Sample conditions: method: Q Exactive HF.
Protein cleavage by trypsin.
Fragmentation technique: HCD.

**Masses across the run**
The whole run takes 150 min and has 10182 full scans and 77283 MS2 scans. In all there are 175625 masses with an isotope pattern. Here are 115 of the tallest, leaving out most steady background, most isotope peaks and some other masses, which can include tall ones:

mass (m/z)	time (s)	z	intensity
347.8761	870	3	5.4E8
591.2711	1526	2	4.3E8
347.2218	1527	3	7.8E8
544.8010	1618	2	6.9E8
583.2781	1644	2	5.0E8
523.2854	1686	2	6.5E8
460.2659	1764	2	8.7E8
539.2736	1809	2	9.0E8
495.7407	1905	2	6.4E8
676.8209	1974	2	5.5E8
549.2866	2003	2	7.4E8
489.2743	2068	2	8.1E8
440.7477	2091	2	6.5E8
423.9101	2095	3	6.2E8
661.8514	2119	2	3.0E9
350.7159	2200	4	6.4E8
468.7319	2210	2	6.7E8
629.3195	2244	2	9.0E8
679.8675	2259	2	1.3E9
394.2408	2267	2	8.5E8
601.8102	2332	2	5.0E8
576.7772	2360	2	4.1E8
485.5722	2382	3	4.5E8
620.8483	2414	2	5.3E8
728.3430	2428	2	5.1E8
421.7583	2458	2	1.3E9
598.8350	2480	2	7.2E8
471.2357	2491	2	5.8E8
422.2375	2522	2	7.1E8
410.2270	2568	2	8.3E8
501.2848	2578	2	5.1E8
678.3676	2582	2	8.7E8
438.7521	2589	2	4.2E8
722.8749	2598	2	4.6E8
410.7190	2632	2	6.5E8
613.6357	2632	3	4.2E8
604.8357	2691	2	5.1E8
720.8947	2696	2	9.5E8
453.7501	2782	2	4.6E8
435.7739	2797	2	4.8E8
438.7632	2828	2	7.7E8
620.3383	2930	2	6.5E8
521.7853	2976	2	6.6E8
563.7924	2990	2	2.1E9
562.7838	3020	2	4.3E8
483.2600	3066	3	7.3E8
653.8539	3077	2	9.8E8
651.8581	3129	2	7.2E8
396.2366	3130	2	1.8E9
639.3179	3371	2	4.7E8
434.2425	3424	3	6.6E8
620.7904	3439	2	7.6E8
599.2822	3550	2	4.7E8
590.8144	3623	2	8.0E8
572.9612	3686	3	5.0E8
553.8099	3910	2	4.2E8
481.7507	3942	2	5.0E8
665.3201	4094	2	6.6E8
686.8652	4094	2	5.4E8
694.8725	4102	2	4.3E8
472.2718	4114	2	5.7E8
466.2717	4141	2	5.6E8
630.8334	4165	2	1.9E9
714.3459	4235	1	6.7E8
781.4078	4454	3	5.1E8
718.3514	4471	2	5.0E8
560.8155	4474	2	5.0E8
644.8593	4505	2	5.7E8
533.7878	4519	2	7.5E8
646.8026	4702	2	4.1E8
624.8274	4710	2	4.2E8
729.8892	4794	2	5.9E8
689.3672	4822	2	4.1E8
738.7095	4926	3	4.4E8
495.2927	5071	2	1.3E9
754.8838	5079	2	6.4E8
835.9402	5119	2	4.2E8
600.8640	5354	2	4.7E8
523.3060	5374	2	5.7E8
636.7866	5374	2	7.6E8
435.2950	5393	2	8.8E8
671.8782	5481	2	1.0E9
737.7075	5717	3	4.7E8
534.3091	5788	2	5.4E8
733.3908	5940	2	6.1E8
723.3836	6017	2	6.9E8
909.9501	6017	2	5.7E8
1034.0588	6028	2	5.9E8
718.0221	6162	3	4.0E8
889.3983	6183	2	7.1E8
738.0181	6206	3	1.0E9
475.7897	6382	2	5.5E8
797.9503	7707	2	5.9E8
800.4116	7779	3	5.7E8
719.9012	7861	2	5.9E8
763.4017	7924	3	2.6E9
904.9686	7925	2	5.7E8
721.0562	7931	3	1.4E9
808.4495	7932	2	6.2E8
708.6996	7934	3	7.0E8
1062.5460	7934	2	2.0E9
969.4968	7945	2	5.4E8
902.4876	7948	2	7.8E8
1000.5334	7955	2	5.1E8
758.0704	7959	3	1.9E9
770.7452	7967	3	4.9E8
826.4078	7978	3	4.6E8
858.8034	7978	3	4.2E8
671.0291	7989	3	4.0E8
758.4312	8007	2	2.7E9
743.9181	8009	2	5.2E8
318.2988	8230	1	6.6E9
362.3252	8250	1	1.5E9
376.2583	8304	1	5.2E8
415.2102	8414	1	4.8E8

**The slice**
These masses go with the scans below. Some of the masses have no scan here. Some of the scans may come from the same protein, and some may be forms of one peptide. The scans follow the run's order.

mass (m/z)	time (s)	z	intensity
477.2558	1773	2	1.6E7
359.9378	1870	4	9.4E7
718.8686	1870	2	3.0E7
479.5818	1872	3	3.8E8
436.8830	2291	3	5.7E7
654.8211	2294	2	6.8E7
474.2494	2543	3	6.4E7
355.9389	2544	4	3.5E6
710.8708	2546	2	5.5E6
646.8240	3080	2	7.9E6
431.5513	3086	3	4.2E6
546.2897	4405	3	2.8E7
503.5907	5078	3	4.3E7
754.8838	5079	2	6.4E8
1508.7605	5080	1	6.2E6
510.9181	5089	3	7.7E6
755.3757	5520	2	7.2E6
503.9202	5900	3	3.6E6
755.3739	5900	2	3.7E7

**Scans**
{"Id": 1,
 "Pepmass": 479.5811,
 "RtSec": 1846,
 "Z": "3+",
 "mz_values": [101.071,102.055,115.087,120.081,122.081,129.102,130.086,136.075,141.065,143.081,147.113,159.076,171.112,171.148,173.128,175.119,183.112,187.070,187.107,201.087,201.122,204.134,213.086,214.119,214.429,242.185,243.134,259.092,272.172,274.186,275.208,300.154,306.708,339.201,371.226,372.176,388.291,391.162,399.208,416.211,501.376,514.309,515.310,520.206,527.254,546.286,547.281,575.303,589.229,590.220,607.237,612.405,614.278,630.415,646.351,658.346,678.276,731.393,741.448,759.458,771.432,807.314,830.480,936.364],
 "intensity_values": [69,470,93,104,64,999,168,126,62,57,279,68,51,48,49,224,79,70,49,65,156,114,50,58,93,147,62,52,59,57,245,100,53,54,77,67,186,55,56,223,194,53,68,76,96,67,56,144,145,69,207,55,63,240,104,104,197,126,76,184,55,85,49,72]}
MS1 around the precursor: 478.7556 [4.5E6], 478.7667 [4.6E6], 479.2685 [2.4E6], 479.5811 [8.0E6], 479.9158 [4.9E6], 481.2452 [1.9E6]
Ions assigned:
ion	m/z
y1	147.113
y2	275.208
y3	388.291
y4	501.376
y5	630.415
y6	759.458
b3	391.162
b4	520.206
b5	607.237
b6	678.276
b7	807.314
b8	936.364
y1-H2O	129.102
y1-NH3	130.086
y5-H2O	612.405
y5-H2O^2	306.708
y6-H2O	741.448
y6-H2O^2	371.226
b5-H2O	589.229
b5-NH3	590.220
b6-CH4SO	614.278
internal-EEL	372.176
Imm-E	102.055
ID: KM[Oxidation]DESAEELLKK, almost certain, 99%

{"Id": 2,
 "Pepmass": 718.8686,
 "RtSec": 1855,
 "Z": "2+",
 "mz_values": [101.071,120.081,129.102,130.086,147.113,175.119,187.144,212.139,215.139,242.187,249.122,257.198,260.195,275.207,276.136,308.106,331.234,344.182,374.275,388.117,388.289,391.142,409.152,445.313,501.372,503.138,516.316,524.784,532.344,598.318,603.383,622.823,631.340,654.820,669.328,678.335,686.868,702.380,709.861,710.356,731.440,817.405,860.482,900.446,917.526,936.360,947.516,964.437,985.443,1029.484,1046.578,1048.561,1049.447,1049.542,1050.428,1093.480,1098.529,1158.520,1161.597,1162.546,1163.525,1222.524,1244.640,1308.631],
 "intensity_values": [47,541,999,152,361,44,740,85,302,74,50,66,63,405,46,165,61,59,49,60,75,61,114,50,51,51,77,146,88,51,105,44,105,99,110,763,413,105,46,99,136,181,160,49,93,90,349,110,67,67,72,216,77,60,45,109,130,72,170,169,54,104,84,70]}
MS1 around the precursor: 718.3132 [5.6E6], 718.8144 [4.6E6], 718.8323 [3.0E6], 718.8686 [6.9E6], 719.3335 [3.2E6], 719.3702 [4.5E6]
The same neutral mass as scan 1, in a different charge state and at about the same time. Shared peaks include that scan's b8, y1, y2, y3 and y4.
Ions assigned:
ion	m/z
y1	147.113
y2	275.207
y3	388.289
y4	501.372
y8	917.526
y9	1046.578
y10	1161.597
y11	1308.631
y11^2	654.820
b2	276.136
b8	936.360
b9	1049.447
b10	1162.546
y1-H2O	129.102
y1-NH3	130.086
y2-H2O	257.198
y11-CH4SO	1244.640
y11-CH4SO^2	622.823
b2-CH4SO	212.139
b9-CH4SO	985.443
b10-CH4SO	1098.529
p-CH4SO^2	686.868
p-H2O^2	709.861
p-NH3^2	710.356
ID: KM[Oxidation]DESAEELLKK, almost certain, 99%

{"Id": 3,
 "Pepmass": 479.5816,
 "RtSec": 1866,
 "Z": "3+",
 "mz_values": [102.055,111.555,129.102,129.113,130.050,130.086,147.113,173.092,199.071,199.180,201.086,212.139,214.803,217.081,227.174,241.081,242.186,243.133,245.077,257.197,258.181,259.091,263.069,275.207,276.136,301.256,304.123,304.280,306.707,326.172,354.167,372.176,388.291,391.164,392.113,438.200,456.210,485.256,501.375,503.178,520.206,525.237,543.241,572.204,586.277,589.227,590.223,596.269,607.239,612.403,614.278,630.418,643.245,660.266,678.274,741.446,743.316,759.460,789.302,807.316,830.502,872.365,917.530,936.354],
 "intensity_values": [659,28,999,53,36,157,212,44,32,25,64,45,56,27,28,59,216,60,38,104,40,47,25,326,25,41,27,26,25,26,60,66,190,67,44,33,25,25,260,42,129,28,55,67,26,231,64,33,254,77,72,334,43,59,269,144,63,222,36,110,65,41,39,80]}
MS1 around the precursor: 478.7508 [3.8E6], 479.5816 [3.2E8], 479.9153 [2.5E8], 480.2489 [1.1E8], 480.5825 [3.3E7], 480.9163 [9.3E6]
Same neutral mass as scan 2, at another charge and at about the same time. Shared peaks include scan 2's b2, b8, y1, y2, y3, y4 and y8.
Ions assigned:
ion	m/z
y1	147.113
y2	275.207
y3	388.291
y4	501.375
y5	630.418
y6	759.460
y7	830.502
y8	917.530
b2	276.136
b3	391.164
b4	520.206
b5	607.239
b5^2	304.123
b6	678.274
b7	807.316
b8	936.354
y1-H2O	129.102
y1-NH3	130.086
y2-H2O	257.197
y2-NH3	258.181
y5-H2O	612.403
y5-H2O^2	306.707
y6-H2O	741.446
b2-CH4SO	212.139
b4-CH4SO	456.210
b4-NH3	503.178
b5-CH4SO	543.241
b5-H2O	589.227
b6-CH4SO	614.278
b6-H2O	660.266
b7-CH4SO	743.316
b7-H2O	789.302
b8-CH4SO	872.365
internal-AE-CO	173.092
internal-ES-H2O	199.071
internal-LL-CO	199.180
internal-AE	201.086
internal-ES	217.081
internal-LL	227.174
internal-EE-H2O	241.081
internal-LK	242.186
internal-EL	243.133
internal-DE	245.077
internal-EE	259.091
internal-M[Oxidation]D	263.069
internal-EEL-H2O	354.167
internal-EEL	372.176
internal-M[Oxidation]DE	392.113
Imm-E	102.055
ID: KM[Oxidation]DESAEELLKK, almost certain, 99%

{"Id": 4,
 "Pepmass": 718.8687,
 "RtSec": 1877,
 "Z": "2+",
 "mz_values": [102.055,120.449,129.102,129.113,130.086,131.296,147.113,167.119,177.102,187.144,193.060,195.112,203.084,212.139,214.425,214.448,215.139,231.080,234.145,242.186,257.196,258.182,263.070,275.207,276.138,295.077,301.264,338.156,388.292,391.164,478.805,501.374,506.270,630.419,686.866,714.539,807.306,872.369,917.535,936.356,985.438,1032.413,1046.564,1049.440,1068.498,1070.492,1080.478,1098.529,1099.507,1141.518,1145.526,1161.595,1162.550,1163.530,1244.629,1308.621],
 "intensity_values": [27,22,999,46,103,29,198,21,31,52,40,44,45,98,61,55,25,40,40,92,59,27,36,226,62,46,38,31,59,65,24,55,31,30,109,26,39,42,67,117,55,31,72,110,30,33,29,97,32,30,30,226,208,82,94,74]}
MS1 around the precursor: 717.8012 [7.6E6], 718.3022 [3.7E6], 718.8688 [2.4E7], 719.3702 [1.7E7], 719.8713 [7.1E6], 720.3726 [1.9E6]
The same neutral mass as scan 3, at another charge and at about the same time. Recurring here: that scan's b7, b8, y1, y2, y3, y4, y5 and y8.
Ions assigned:
ion	m/z
y1	147.113
y2	275.207
y3	388.292
y4	501.374
y5	630.419
y8	917.535
y9	1046.564
y10	1161.595
y11	1308.621
b2	276.138
b3	391.164
b7	807.306
b8	936.356
b9	1049.440
b10	1162.550
y1-H2O	129.102
y1-NH3	130.086
y2-H2O	257.196
y2-NH3	258.182
y11-CH4SO	1244.629
b2-CH4SO	212.139
b9-NH3	1032.413
b10-CH4SO	1098.529
p-CH4SO^2	686.866
Imm-E	102.055
ID: KM[Oxidation]DESAEELLKK, almost certain, 99%

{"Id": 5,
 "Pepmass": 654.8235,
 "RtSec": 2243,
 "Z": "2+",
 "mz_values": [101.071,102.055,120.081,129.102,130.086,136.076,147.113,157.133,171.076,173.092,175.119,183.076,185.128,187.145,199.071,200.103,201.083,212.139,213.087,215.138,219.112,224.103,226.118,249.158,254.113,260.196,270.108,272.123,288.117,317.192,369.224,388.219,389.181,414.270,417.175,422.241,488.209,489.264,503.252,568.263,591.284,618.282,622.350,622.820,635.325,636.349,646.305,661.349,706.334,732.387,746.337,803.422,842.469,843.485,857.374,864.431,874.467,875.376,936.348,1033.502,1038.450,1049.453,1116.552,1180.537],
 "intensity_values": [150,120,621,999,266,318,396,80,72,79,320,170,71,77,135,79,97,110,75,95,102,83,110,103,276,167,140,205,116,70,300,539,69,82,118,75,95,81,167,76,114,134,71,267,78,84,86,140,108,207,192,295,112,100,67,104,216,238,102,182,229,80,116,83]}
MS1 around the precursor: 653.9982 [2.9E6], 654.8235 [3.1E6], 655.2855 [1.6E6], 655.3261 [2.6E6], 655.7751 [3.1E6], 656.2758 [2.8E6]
Relative to scan 2, the neutral mass is about 128.09 Da lighter. Recurring here: scan 2's y1. Shifted by that mass: that scan's y3 to 260.196 (y2 here), y10 to 1033.502 (y9 here), y11 to 1180.537 (y10 here).
Ions assigned:
ion	m/z
y1	147.113
y2	260.196
y9	1033.502
y10	1180.537
y1-H2O	129.102
y1-NH3	130.086
b2-CH4SO	212.139
p-CH4SO^2	622.820
p-NH3^2	646.305
Imm-E	102.055
ID: KM[Oxidation]DESAEELLK, highly likely, 90%

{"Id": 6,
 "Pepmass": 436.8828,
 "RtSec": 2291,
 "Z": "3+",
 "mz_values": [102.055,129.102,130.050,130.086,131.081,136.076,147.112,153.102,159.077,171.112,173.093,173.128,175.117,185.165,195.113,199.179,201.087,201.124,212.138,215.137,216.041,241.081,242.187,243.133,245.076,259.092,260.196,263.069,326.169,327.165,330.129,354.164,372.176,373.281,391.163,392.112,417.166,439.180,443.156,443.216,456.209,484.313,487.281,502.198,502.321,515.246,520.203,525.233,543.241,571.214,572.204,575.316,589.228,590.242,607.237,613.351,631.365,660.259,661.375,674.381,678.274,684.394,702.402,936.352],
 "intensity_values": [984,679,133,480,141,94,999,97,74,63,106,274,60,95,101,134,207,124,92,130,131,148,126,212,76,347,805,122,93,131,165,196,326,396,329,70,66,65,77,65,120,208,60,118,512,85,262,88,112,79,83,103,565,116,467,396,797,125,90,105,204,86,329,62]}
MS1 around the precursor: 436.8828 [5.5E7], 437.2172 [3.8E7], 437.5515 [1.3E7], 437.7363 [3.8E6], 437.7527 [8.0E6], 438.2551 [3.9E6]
Compared with scan 1, this peptide measures about 128.09 Da lighter. The peaks in common include that scan's b3, b4, b5, b6, b8 and y1. Shifted by that mass: that scan's y3 to 260.196 (y2 here), y4 to 373.281 (y3 here), y5 to 502.321 (y4 here), y6 to 631.365 (y5 here).
Ions assigned:
ion	m/z
y1	147.112
y2	260.196
y3	373.281
y4	502.321
y5	631.365
y6	702.402
b3	391.163
b4	520.203
b5	607.237
b6	678.274
b8	936.352
y1-H2O	129.102
y1-NH3	130.086
y2-H2O	242.187
y4-H2O	484.313
y5-H2O	613.351
y6-H2O	684.394
b2-CH4SO	212.138
b3-CH4SO	327.165
b4-CH4SO	456.209
b4-H2O	502.198
b5-CH4SO	543.241
b5-H2O	589.228
b6-H2O	660.259
internal-SA-CO	131.081
internal-SA	159.077
internal-AE-CO	173.093
internal-AE	201.087
internal-EL-CO	215.137
internal-EE-H2O	241.081
internal-EL	243.133
internal-DE	245.076
internal-EE	259.092
internal-M[Oxidation]D	263.069
internal-AEE	330.129
internal-EEL-H2O	354.164
internal-EEL	372.176
internal-M[Oxidation]DE	392.112
internal-AEEL	443.216
Imm-E	102.055
ID: KM[Oxidation]DESAEELLK, almost certain, 99%

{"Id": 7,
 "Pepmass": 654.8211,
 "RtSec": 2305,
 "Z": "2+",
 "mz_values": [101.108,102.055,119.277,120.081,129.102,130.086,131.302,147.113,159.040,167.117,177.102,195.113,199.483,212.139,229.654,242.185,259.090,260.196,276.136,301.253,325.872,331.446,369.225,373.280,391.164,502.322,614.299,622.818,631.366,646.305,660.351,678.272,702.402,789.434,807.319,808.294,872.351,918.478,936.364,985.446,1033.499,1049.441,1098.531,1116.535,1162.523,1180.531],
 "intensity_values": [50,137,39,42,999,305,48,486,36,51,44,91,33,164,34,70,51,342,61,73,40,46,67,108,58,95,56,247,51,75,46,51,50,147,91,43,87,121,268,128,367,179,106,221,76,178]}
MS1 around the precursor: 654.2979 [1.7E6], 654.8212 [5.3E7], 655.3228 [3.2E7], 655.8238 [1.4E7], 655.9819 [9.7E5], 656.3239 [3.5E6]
The same neutral mass as scan 6, at another charge and at about the same time. The peaks in common include scan 6's b6, b8, y1, y2, y3, y4, y5 and y6.
Ions assigned:
ion	m/z
y1	147.113
y2	260.196
y3	373.280
y4	502.322
y5	631.366
y6	702.402
y7	789.434
y8	918.478
y9	1033.499
y10	1180.531
b2	276.136
b3	391.164
b6	678.272
b7	807.319
b8	936.364
b9	1049.441
b10	1162.523
y1-H2O	129.102
y1-NH3	130.086
y2-H2O	242.185
y10-CH4SO	1116.535
b2-CH4SO	212.139
b9-CH4SO	985.446
b10-CH4SO	1098.531
a1	101.108
p-CH4SO^2	622.818
p-NH3^2	646.305
internal-EE	259.090
Imm-E	102.055
ID: KM[Oxidation]DESAEELLK, almost certain, 99%

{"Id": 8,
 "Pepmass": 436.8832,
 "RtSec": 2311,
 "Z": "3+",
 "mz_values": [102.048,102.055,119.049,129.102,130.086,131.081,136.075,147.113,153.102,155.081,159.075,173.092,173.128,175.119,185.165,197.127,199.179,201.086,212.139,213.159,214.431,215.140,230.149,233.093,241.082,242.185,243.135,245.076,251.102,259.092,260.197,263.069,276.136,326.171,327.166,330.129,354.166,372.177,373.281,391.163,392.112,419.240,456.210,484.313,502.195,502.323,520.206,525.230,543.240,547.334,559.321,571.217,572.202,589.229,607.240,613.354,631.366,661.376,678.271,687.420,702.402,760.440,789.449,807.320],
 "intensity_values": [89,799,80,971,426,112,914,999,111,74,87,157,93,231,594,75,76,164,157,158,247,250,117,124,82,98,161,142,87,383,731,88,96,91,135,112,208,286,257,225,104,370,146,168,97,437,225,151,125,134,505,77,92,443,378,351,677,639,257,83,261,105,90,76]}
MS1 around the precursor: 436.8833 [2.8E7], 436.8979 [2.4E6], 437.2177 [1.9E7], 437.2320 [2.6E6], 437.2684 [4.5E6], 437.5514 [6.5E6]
The same neutral mass as scan 7, in a different charge state and at about the same time. Recurring here: scan 7's b6, b7, y1, y2, y3, y4, y5 and y6.
Ions assigned:
ion	m/z
y1	147.113
y2	260.197
y3	373.281
y4	502.323
y5	631.366
y6	702.402
b2	276.136
b3	391.163
b4	520.206
b5	607.240
b6	678.271
b7	807.320
b9^2	525.230
y1-H2O	129.102
y1-NH3	130.086
y2-H2O	242.185
y4-H2O	484.313
y5-H2O	613.354
b2-CH4SO	212.139
b3-CH4SO	327.166
b4-CH4SO	456.210
b4-H2O	502.195
b5-CH4SO	543.240
b5-H2O	589.229
internal-AEE	330.129
internal-EEL-H2O	354.166
internal-EEL	372.177
internal-M[Oxidation]DE	392.112
Imm-E	102.055
ID: KM[Oxidation]DESAEELLK, almost certain, 99%

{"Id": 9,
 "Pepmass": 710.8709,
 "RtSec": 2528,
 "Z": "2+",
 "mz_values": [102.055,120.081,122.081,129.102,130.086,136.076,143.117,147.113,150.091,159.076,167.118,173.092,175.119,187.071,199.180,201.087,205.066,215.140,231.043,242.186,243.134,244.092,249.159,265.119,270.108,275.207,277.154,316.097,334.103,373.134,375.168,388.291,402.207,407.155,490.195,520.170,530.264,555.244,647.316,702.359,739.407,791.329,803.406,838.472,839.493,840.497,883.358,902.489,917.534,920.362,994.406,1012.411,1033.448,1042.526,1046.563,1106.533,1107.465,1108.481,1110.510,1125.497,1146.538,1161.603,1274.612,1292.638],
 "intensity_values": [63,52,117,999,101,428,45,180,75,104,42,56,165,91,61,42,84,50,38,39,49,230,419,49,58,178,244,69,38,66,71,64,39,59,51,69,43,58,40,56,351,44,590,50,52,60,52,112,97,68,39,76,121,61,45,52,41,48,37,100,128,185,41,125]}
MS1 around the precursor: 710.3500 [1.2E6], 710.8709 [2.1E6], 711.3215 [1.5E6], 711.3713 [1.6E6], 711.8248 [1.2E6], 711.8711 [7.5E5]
Compared with scan 1, the neutral mass is about 15.99 Da lighter. Recurring here: that scan's y1, y2 and y3. Shifted by that mass: that scan's b3 to 375.168, b7 to 791.329, b8 to 920.362.
Ions assigned:
ion	m/z
y1	147.113
y2	275.207
y3	388.291
y8	917.534
y9	1046.563
y10	1161.603
y11	1292.638
b3	375.168
b7	791.329
b8	920.362
b9	1033.448
b10	1146.538
b11	1274.612
y1-H2O	129.102
y1-NH3	130.086
p-NH3^2	702.359
Imm-E	102.055
ID: KMDESAEELLKK, almost certain, 99%

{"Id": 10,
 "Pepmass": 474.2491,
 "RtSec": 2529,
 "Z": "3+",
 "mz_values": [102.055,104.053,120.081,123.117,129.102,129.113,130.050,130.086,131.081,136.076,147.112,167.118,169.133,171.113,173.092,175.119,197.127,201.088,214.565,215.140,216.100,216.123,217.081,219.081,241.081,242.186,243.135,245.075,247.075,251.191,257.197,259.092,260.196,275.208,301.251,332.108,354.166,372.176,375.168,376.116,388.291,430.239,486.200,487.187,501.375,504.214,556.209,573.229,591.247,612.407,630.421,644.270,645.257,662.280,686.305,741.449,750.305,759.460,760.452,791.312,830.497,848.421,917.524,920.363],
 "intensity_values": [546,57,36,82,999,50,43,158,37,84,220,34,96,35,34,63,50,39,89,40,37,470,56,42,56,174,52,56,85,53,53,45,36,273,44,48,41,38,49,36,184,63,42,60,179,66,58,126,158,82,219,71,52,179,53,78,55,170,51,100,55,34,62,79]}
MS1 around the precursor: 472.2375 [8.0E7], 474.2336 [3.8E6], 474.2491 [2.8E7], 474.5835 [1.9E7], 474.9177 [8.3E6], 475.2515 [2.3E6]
The same neutral mass as scan 9, in a different charge state and at about the same time. Shared peaks include that scan's b3, b8, y1, y2, y3 and y8.
Ions assigned:
ion	m/z
y1	147.112
y2	275.208
y3	388.291
y4	501.375
y4^2	251.191
y5	630.421
y6	759.460
y7	830.497
y8	917.524
b3	375.168
b4	504.214
b5	591.247
b6	662.280
b8	920.363
y1-H2O	129.102
y1-NH3	130.086
y2-H2O	257.197
y5-H2O	612.407
y6-H2O	741.449
b4-H2O	486.200
b4-NH3	487.187
b5-H2O	573.229
b6-H2O	644.270
b6-NH3	645.257
internal-AE-CO	173.092
internal-AE	201.088
internal-EL-CO	215.140
internal-ES	217.081
internal-MD-CO	219.081
internal-EE-H2O	241.081
internal-LK	242.186
internal-EL	243.135
internal-DE	245.075
internal-MD	247.075
internal-EE	259.092
internal-DES	332.108
internal-EEL-H2O	354.166
internal-EEL	372.176
internal-MDE	376.116
Imm-E	102.055
Imm-M	104.053
ID: KMDESAEELLKK, almost certain, 99%

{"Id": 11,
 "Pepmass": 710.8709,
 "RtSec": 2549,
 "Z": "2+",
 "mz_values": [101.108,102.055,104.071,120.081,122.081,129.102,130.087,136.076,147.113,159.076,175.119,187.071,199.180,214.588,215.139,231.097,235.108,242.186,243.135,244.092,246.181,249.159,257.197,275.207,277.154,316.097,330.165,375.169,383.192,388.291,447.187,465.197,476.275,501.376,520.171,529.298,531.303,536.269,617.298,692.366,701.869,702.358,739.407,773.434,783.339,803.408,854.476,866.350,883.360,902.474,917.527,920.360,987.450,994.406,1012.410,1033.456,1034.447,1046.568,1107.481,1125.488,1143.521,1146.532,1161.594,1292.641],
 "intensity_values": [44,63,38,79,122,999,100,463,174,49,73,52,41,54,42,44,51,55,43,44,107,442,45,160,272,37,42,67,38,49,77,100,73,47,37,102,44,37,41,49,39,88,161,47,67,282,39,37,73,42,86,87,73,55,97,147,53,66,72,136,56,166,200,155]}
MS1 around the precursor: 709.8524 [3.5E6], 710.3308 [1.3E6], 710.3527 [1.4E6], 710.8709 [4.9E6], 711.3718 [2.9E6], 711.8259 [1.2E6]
Same precursor as scan 9 and at about the same time. Shared peaks include that scan's b10, y1, y2, y3, y8, y9, y10 and y11.
Ions assigned:
ion	m/z
y1	147.113
y2	275.207
y3	388.291
y4	501.376
y8	917.527
y9	1046.568
y10	1161.594
y11	1292.641
b3	375.169
b8	920.360
b9	1033.456
b10	1146.532
y1-H2O	129.102
y1-NH3	130.087
y2-H2O	257.197
a1	101.108
p-H2O^2	701.869
p-NH3^2	702.358
Imm-E	102.055
ID: KMDESAEELLKK, almost certain, 99%

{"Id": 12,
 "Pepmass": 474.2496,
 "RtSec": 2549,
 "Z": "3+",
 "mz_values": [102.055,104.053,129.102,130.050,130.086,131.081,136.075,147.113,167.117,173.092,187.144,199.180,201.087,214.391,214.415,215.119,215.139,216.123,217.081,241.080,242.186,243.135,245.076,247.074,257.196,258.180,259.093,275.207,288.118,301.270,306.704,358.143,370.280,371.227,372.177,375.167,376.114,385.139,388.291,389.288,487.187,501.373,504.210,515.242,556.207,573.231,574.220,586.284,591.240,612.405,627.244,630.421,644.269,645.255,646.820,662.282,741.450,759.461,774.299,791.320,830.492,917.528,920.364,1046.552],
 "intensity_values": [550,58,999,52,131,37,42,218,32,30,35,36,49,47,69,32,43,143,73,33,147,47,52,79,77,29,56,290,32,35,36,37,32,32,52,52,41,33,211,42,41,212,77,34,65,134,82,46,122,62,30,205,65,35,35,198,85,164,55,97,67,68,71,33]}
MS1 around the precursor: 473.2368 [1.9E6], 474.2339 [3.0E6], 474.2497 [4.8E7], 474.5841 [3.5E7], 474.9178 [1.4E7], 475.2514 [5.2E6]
Same neutral mass as scan 9, at another charge and at about the same time. The peaks in common include scan 9's b3, b7, b8, y1, y2, y3, y8 and y9.
Ions assigned:
ion	m/z
y1	147.113
y2	275.207
y3	388.291
y4	501.373
y5	630.421
y6	759.461
y7	830.492
y8	917.528
y9	1046.552
y11^2	646.820
b3	375.167
b4	504.210
b5	591.240
b6	662.282
b7	791.320
b8	920.364
y1-H2O	129.102
y1-NH3	130.086
y2-H2O	257.196
y2-NH3	258.180
y3-H2O	370.280
y5-H2O	612.405
y5-H2O^2	306.704
y6-H2O	741.450
y6-H2O^2	371.227
b3-NH3	358.143
b4-NH3	487.187
b5-H2O	573.231
b5-NH3	574.220
b6-H2O	644.269
b6-NH3	645.255
b7-NH3	774.299
internal-AE-CO	173.092
internal-AE	201.087
internal-EL-CO	215.139
internal-ES	217.081
internal-EE-H2O	241.080
internal-LK	242.186
internal-EL	243.135
internal-DE	245.076
internal-MD	247.074
internal-EE	259.093
internal-ESA	288.118
internal-EEL	372.177
internal-MDE	376.114
Imm-E	102.055
Imm-M	104.053
ID: KMDESAEELLKK, almost certain, 99%

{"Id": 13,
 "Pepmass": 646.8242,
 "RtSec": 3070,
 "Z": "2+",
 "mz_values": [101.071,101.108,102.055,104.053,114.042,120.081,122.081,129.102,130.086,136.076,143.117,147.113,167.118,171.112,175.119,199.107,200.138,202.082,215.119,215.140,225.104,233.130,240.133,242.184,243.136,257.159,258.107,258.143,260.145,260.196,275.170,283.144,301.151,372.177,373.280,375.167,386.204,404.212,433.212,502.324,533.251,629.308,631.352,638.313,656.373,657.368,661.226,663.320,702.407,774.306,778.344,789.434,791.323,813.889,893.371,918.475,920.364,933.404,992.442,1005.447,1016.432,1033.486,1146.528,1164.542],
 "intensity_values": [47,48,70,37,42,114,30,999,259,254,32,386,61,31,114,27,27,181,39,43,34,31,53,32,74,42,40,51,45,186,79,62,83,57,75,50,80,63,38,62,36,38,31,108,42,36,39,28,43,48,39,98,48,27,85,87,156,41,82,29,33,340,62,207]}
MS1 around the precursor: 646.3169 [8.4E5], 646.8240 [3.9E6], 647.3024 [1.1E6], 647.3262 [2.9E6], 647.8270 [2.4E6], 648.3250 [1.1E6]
Compared with scan 6, this peptide measures about 15.99 Da lighter. The peaks in common include that scan's y1, y2, y3, y4 and y6. Shifted by that mass: that scan's b3 to 375.167, b8 to 920.364.
Ions assigned:
ion	m/z
y1	147.113
y2	260.196
y3	373.280
y4	502.324
y6	702.407
y7	789.434
y8	918.475
y10	1164.542
b2	260.145
b3	375.167
b7	791.323
b8	920.364
b10	1146.528
y1-H2O	129.102
y1-NH3	130.086
y2-H2O	242.184
a1	101.108
p-NH3^2	638.313
internal-EEL	372.177
Imm-E	102.055
Imm-M	104.053
ID: KMDESAEELLK, almost certain, 99%

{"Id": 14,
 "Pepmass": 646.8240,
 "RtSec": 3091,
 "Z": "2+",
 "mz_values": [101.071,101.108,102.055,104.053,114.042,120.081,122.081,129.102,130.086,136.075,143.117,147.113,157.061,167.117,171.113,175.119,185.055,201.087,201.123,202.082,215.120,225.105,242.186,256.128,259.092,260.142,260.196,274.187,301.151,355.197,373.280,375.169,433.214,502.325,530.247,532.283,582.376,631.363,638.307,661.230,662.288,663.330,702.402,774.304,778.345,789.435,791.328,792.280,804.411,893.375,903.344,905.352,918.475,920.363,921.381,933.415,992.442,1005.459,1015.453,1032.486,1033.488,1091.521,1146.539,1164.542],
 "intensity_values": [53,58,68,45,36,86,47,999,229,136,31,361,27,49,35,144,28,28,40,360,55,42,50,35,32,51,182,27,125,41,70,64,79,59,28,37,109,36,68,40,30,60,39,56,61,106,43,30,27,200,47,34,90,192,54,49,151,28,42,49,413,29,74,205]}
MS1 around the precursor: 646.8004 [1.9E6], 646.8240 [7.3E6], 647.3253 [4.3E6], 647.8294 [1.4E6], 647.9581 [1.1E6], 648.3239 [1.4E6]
The same precursor as scan 13 and at about the same time. Recurring here: scan 13's y1, y2, y3, y4, y6, y7, y8 and y10.
Ions assigned:
ion	m/z
y1	147.113
y2	260.196
y3	373.280
y4	502.325
y5	631.363
y6	702.402
y7	789.435
y8	918.475
y10	1164.542
b2	260.142
b3	375.169
b7	791.328
b8	920.363
b10	1146.539
y1-H2O	129.102
y1-NH3	130.086
y2-H2O	242.186
b8-NH3	903.344
a1	101.108
p-NH3^2	638.307
internal-AE	201.087
internal-EE	259.092
Imm-E	102.055
Imm-M	104.053
ID: KMDESAEELLK, almost certain, 99%

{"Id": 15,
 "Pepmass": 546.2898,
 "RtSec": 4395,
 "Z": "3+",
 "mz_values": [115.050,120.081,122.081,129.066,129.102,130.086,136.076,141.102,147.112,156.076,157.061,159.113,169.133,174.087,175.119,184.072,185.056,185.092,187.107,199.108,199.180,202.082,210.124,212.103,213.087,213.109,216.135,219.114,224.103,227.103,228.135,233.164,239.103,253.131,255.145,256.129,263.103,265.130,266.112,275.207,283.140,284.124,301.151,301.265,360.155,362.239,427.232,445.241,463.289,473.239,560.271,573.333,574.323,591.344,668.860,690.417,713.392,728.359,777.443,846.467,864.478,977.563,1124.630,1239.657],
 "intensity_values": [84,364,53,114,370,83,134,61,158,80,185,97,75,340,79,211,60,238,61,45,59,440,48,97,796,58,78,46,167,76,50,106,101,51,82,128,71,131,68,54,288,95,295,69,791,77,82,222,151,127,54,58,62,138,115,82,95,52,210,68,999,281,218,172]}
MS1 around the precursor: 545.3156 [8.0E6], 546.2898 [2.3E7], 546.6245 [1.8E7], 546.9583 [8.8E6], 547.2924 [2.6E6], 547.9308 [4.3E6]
Ions assigned:
ion	m/z
y1	147.112
y2	275.207
y3	362.239
y4	463.289
y5	591.344
y6	690.417
y7	777.443
y8	864.478
y9	977.563
y10	1124.630
y11	1239.657
y12^2	668.860
b2	202.082
b3	301.151
y1-H2O	129.102
y1-NH3	130.086
y5-H2O	573.333
y5-NH3	574.323
y8-H2O	846.467
b2-H2O	184.072
b2-NH3	185.056
b3-H2O	283.140
b3-NH3	284.124
a2	174.087
internal-SV-CO	159.113
internal-PD-CO	185.092
internal-SV	187.107
internal-PD	213.087
internal-SK	216.135
internal-VQ	228.135
internal-DF	263.103
internal-PDF	360.155
internal-QTSK	445.241
internal-PDFI	473.239
internal-PDFIS	560.271
Imm-F	120.081
ID: NSVPDFISSVQTSKK, almost certain, 99%

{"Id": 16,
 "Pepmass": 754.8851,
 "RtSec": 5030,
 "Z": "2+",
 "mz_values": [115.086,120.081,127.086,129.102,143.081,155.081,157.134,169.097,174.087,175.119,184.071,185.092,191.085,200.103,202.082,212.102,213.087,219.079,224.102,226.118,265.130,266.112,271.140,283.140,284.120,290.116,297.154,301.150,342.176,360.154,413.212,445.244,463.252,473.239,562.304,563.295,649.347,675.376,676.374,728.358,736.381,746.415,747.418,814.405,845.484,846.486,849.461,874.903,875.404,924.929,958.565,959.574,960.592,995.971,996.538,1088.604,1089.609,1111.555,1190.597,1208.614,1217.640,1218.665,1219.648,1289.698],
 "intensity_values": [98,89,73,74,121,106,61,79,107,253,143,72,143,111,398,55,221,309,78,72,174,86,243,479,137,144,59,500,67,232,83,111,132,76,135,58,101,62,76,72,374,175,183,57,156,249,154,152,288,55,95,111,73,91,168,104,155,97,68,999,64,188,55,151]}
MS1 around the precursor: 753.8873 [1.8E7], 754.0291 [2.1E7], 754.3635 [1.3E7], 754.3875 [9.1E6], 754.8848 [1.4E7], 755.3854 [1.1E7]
Relative to scan 15, the neutral mass is about 128.09 Da lighter. Recurring here: that scan's b2 and b3. Moved by the same mass: that scan's y5 to 463.252 (y4 here), y7 to 649.347 (y6 here), y8 to 736.381 (y7 here), y9 to 849.461 (y8 here), y10 to 996.538 (y9 here).
Ions assigned:
ion	m/z
y4	463.252
y6	649.347
y7	736.381
y8	849.461
y9	996.538
y10	1111.555
y11	1208.614
b2	202.082
b3	301.150
y1-H2O	129.102
y4-H2O	445.244
y11-H2O	1190.597
y12-H2O	1289.698
b2-H2O	184.071
b3-H2O	283.140
b3-NH3	284.120
a2	174.087
internal-PD-CO	185.092
internal-PD	213.087
internal-PDF	360.154
internal-PDFI	473.239
Imm-F	120.081
ID: NSVPDFISSVQTSK, almost certain, 99%
Probably mixed in: M[Oxidation]AAEEIVALTAGGTR [z=2] - y1 175.119, b2 219.079, b3 290.116, y7 675.376, y8 746.415, y9 845.484, y10 958.565

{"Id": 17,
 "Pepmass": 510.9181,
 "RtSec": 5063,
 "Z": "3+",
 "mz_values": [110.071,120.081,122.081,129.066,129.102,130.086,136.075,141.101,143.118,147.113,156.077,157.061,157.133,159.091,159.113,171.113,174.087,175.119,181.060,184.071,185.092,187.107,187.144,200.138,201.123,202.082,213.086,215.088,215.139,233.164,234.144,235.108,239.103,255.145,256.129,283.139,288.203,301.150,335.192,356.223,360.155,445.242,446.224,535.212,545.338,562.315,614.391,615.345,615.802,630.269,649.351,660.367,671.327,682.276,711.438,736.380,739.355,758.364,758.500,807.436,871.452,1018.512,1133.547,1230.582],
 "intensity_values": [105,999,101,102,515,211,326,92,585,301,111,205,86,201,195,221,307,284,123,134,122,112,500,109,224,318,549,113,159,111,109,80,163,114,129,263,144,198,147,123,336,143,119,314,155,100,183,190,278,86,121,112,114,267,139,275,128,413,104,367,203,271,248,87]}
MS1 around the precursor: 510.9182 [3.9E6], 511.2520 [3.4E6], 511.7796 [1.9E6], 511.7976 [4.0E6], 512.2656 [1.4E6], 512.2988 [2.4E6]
Compared with scan 16, the neutral mass is about 21.98 Da heavier. Shared peaks include scan 16's b2, b3, y6 and y7. Shifted by that mass: that scan's y10 to 1133.547.
Ions assigned:
ion	m/z
y1	147.113
y2	234.144
y3	335.192
y5	562.315
y6	649.351
y7	736.380
y10	1133.547
y11^2	615.802
b2	202.082
b3	301.150
b5	535.212
b6	682.276
y1-H2O	129.102
y1-NH3	130.086
y4-H2O	445.242
y4-NH3	446.224
b2-H2O	184.071
b3-H2O	283.139
a2	174.087
Imm-F	120.081
ID: NSVPDFISSVQTSK with a sodium ion in place of a proton (+21.982 Da); the site is not settled, highly likely, 90%

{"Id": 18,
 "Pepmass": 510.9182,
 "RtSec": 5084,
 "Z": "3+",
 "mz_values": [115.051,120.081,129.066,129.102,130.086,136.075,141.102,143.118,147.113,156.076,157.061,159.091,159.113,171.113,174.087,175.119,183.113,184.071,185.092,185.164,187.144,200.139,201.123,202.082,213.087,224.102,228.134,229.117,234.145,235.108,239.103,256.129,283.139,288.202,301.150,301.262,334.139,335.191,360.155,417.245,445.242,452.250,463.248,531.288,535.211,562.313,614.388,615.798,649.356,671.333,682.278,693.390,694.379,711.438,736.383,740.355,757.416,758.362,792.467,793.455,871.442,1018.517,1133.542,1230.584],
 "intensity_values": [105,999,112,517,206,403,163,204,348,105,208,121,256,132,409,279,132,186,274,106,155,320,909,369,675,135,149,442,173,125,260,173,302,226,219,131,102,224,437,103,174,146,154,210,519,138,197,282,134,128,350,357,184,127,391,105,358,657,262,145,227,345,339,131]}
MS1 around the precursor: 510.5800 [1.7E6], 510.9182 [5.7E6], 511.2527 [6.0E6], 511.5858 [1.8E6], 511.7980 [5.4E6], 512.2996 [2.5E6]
Same precursor as scan 17 and at about the same time. Shared peaks include scan 17's y1, y2, y3, y5, y6, y7, y10 and y11^2.
Ions assigned:
ion	m/z
y1	147.113
y2	234.145
y3	335.191
y4	463.248
y5	562.313
y6	649.356
y7	736.383
y10	1133.542
y11	1230.584
y11^2	615.798
b2	202.082
b3	301.150
b5	535.211
b6	682.278
y1-H2O	129.102
y1-NH3	130.086
y3-H2O^2	159.091
y4-H2O	445.242
b2-H2O	184.071
b3-H2O	283.139
a2	174.087
internal-VPD[Cation:Na]	334.139
Imm-F	120.081
ID: NSVPDFISSVQTSK with a sodium ion in place of a proton (+21.982 Da); the site is not settled, highly likely, 90%

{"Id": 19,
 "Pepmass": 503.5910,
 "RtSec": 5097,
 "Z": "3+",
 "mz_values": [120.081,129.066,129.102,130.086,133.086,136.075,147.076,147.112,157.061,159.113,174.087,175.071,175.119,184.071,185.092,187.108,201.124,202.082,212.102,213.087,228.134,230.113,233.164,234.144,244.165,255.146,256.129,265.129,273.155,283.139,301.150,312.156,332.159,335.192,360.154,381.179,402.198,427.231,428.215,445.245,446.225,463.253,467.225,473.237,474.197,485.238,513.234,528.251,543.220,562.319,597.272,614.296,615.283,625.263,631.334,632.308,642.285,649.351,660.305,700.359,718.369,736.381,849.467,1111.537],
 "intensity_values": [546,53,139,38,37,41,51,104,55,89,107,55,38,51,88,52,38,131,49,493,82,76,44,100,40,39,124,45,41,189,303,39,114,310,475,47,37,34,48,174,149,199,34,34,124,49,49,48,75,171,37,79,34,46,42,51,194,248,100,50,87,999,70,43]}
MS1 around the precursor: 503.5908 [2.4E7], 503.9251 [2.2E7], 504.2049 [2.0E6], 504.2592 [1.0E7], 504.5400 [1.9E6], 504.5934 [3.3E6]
The same neutral mass as scan 16, at another charge. Recurring here: scan 16's b2, b3, y4, y6, y7 and y8.
Ions assigned:
ion	m/z
y1	147.112
y2	234.144
y3	335.192
y4	463.253
y5	562.319
y6	649.351
y7	736.381
y8	849.467
b2	202.082
b3	301.150
b5	513.234
b6	660.305
y1-H2O	129.102
y1-NH3	130.086
y4-H2O	445.245
y4-NH3	446.225
y6-H2O	631.334
y7-H2O	718.369
b2-H2O	184.071
b3-H2O	283.139
b4-NH3	381.179
b6-H2O	642.285
a2	174.087
a3	273.155
a5	485.238
a6	632.308
internal-SS-CO	147.076
internal-SS-H2O	157.061
internal-SV-CO	159.113
internal-SS	175.071
internal-PD-CO	185.092
internal-SV	187.108
internal-IS	201.124
internal-QT-H2O	212.102
internal-PD	213.087
internal-VQ	228.134
internal-QT	230.113
internal-VPD	312.156
internal-PDF	360.154
internal-SSVQ	402.198
internal-PDFI	473.237
Imm-F	120.081
ID: NSVPDFISSVQTSK, almost certain, 99%

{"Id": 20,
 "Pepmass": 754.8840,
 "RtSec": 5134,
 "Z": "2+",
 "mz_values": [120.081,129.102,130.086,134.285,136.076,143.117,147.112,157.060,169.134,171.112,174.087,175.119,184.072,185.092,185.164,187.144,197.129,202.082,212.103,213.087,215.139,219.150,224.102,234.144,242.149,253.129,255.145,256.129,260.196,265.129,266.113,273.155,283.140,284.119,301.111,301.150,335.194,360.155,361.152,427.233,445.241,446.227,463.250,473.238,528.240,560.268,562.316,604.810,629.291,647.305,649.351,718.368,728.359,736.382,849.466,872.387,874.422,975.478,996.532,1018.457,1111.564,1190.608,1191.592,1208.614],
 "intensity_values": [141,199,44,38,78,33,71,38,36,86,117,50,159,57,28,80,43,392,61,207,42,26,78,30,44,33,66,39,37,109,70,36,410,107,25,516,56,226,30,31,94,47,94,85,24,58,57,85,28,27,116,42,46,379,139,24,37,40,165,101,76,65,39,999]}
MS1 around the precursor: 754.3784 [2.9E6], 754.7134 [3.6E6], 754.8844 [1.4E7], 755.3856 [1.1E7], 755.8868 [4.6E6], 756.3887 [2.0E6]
Same precursor as scan 16, but 2 min later. The peaks in common include that scan's b3, y4, y6, y7, y8, y9, y10 and y11.
Ions assigned:
ion	m/z
y1	147.112
y2	234.144
y3	335.194
y4	463.250
y5	562.316
y6	649.351
y7	736.382
y8	849.466
y9	996.532
y10	1111.564
y11	1208.614
y11^2	604.810
b2	202.082
b3	301.150
y1-H2O	129.102
y1-NH3	130.086
y4-H2O	445.241
y4-NH3	446.227
y7-H2O	718.368
y11-H2O	1190.608
y11-NH3	1191.592
b2-H2O	184.072
b3-H2O	283.140
a2	174.087
a3	273.155
internal-VP-CO	169.134
internal-PD-CO	185.092
internal-VP	197.129
internal-PD	213.087
internal-PDF	360.155
internal-PDFI	473.238
internal-PDFIS	560.268
internal-PDFISS	647.305
Imm-F	120.081
ID: NSVPDFISSVQTSK, almost certain, 99%

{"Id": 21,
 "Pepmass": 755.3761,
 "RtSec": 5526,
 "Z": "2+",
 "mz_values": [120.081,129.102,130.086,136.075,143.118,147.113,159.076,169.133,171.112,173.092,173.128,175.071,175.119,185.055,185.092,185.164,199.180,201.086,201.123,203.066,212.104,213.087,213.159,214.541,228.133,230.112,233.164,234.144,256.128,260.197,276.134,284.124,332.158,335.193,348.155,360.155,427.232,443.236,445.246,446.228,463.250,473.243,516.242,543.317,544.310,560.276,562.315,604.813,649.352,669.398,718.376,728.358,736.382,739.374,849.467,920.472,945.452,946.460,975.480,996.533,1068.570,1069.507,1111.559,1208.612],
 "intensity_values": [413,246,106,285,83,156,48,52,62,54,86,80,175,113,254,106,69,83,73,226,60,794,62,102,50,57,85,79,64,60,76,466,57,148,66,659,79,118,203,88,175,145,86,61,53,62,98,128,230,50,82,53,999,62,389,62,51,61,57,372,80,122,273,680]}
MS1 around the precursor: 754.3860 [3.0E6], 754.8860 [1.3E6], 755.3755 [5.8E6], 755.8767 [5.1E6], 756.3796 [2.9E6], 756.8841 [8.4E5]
Compared with scan 16, the neutral mass is about 0.98 Da heavier. Shared peaks include that scan's y4, y6, y7, y8, y9, y10 and y11. Shifted by that mass: scan 16's b2 to 203.066.
Ions assigned:
ion	m/z
y1	147.113
y2	234.144
y3	335.193
y4	463.250
y5	562.315
y6	649.352
y7	736.382
y8	849.467
y9	996.533
y10	1111.559
y11	1208.612
y11^2	604.813
b2	203.066
y1-H2O	129.102
y1-NH3	130.086
y4-NH3	446.228
y5-H2O	544.310
y7-H2O	718.376
b2-H2O	185.055
b3-H2O	284.124
a2	175.071
internal-IS-CO	173.128
internal-PD-CO	185.092
internal-IS	201.123
internal-QT-H2O	212.104
internal-PD	213.087
internal-VQ	228.133
internal-QT	230.112
internal-PDF	360.155
Imm-F	120.081
ID: N[Deamidated]SVPDFISSVQTSK, almost certain, 98%

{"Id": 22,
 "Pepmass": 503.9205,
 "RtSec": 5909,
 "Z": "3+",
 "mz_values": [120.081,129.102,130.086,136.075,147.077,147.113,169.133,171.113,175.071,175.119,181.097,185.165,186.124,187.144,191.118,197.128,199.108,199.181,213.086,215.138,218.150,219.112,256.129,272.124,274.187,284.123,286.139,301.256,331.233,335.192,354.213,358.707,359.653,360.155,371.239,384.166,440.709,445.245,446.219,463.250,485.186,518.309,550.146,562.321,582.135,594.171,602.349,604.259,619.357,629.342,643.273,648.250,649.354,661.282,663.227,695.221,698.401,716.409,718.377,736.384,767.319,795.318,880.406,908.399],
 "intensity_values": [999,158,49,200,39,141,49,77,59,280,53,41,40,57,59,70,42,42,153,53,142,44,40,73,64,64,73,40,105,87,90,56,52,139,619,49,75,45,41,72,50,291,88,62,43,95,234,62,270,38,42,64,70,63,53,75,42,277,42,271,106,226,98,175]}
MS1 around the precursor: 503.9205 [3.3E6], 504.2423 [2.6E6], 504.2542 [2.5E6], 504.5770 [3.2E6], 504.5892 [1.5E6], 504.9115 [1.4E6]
Same neutral mass as scan 21, at another charge, but 6 min later. Recurring here: that scan's y1, y3, y4, y5, y6 and y7.
Ions assigned:
ion	m/z
y1	147.113
y3	335.192
y4	463.250
y5	562.321
y6	649.354
y7	736.384
b6	661.282
y1-H2O	129.102
y1-NH3	130.086
y4-H2O	445.245
y4-NH3	446.219
y7-H2O	718.377
b3-H2O	284.123
b6-H2O	643.273
a2	175.071
internal-PDF	360.155
Imm-F	120.081
ID: N[Deamidated]SVPDFISSVQTSK, highly likely, 95%

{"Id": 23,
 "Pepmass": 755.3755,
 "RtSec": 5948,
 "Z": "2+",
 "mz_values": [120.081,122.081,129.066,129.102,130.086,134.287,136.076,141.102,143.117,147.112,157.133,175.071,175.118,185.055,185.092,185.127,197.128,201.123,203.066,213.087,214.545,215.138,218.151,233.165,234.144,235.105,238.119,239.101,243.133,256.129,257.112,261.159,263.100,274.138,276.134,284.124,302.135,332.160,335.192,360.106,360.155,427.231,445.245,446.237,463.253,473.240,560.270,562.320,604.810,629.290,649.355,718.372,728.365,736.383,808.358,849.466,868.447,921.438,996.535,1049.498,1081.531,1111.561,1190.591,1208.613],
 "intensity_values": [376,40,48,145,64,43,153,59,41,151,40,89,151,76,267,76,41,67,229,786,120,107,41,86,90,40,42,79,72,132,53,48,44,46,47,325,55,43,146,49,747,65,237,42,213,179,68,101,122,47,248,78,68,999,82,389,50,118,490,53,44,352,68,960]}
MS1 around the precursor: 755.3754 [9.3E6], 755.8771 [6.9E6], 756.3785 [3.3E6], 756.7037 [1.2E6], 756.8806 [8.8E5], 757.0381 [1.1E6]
The same precursor as scan 21, but 7 min later. The peaks in common include that scan's y5, y6, y7, y8, y9, y10, y11 and y11^2.
Ions assigned:
ion	m/z
y1	147.112
y2	234.144
y3	335.192
y4	463.253
y5	562.320
y6	649.355
y7	736.383
y8	849.466
y9	996.535
y10	1111.561
y11	1208.613
y11^2	604.810
b2	203.066
b3	302.135
y1-H2O	129.102
y1-NH3	130.086
y4-H2O	445.245
y7-H2O	718.372
b2-H2O	185.055
b3-H2O	284.124
a2	175.071
a3	274.138
internal-PD-CO	185.092
internal-VP	197.128
internal-IS	201.123
internal-PD	213.087
internal-FI-CO	233.165
internal-DF-CO	235.105
internal-FI	261.159
internal-DF	263.100
internal-PDF	360.155
internal-PDFI	473.240
internal-PDFIS	560.270
Imm-F	120.081
ID: N[Deamidated]SVPDFISSVQTSK, almost certain, 98%

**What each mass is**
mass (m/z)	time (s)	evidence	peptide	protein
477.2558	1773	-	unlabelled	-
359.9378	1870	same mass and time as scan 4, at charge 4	KM[Oxidation]DESAEELLKK	atpA
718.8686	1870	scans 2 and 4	KM[Oxidation]DESAEELLKK	atpA
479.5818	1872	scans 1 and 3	KM[Oxidation]DESAEELLKK	atpA
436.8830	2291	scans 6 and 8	KM[Oxidation]DESAEELLK	atpA
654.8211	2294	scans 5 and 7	KM[Oxidation]DESAEELLK	atpA
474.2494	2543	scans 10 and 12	KMDESAEELLKK	atpA
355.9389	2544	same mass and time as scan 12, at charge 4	KMDESAEELLKK	atpA
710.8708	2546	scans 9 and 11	KMDESAEELLKK	atpA
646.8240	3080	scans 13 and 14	KMDESAEELLK	atpA
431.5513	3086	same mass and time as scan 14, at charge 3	KMDESAEELLK	atpA
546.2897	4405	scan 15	NSVPDFISSVQTSKK	atpA
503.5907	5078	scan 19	NSVPDFISSVQTSK	atpA
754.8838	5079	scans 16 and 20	NSVPDFISSVQTSK	atpA
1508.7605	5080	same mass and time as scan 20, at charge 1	NSVPDFISSVQTSK	atpA
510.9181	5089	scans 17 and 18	NSVPDFISSVQTSK with a sodium ion in place of a proton (+21.982 Da) (unlocalised)	atpA
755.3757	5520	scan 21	N[Deamidated]SVPDFISSVQTSK	atpA
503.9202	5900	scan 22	N[Deamidated]SVPDFISSVQTSK	atpA
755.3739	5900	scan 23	N[Deamidated]SVPDFISSVQTSK	atpA

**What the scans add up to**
- Scans 1, 2, 3, 4, 5, 6, 7, 8, 9, 10, 11, 12, 13, 14, 15, 16, 17, 18, 19, 20, 21, 22 and 23: 4 peptides of ATP synthase subunit alpha, chloroplastic (atpA, R9ZVT0, Phaeocystis globosa). These scans cover residues 467-492 of its 501 residues.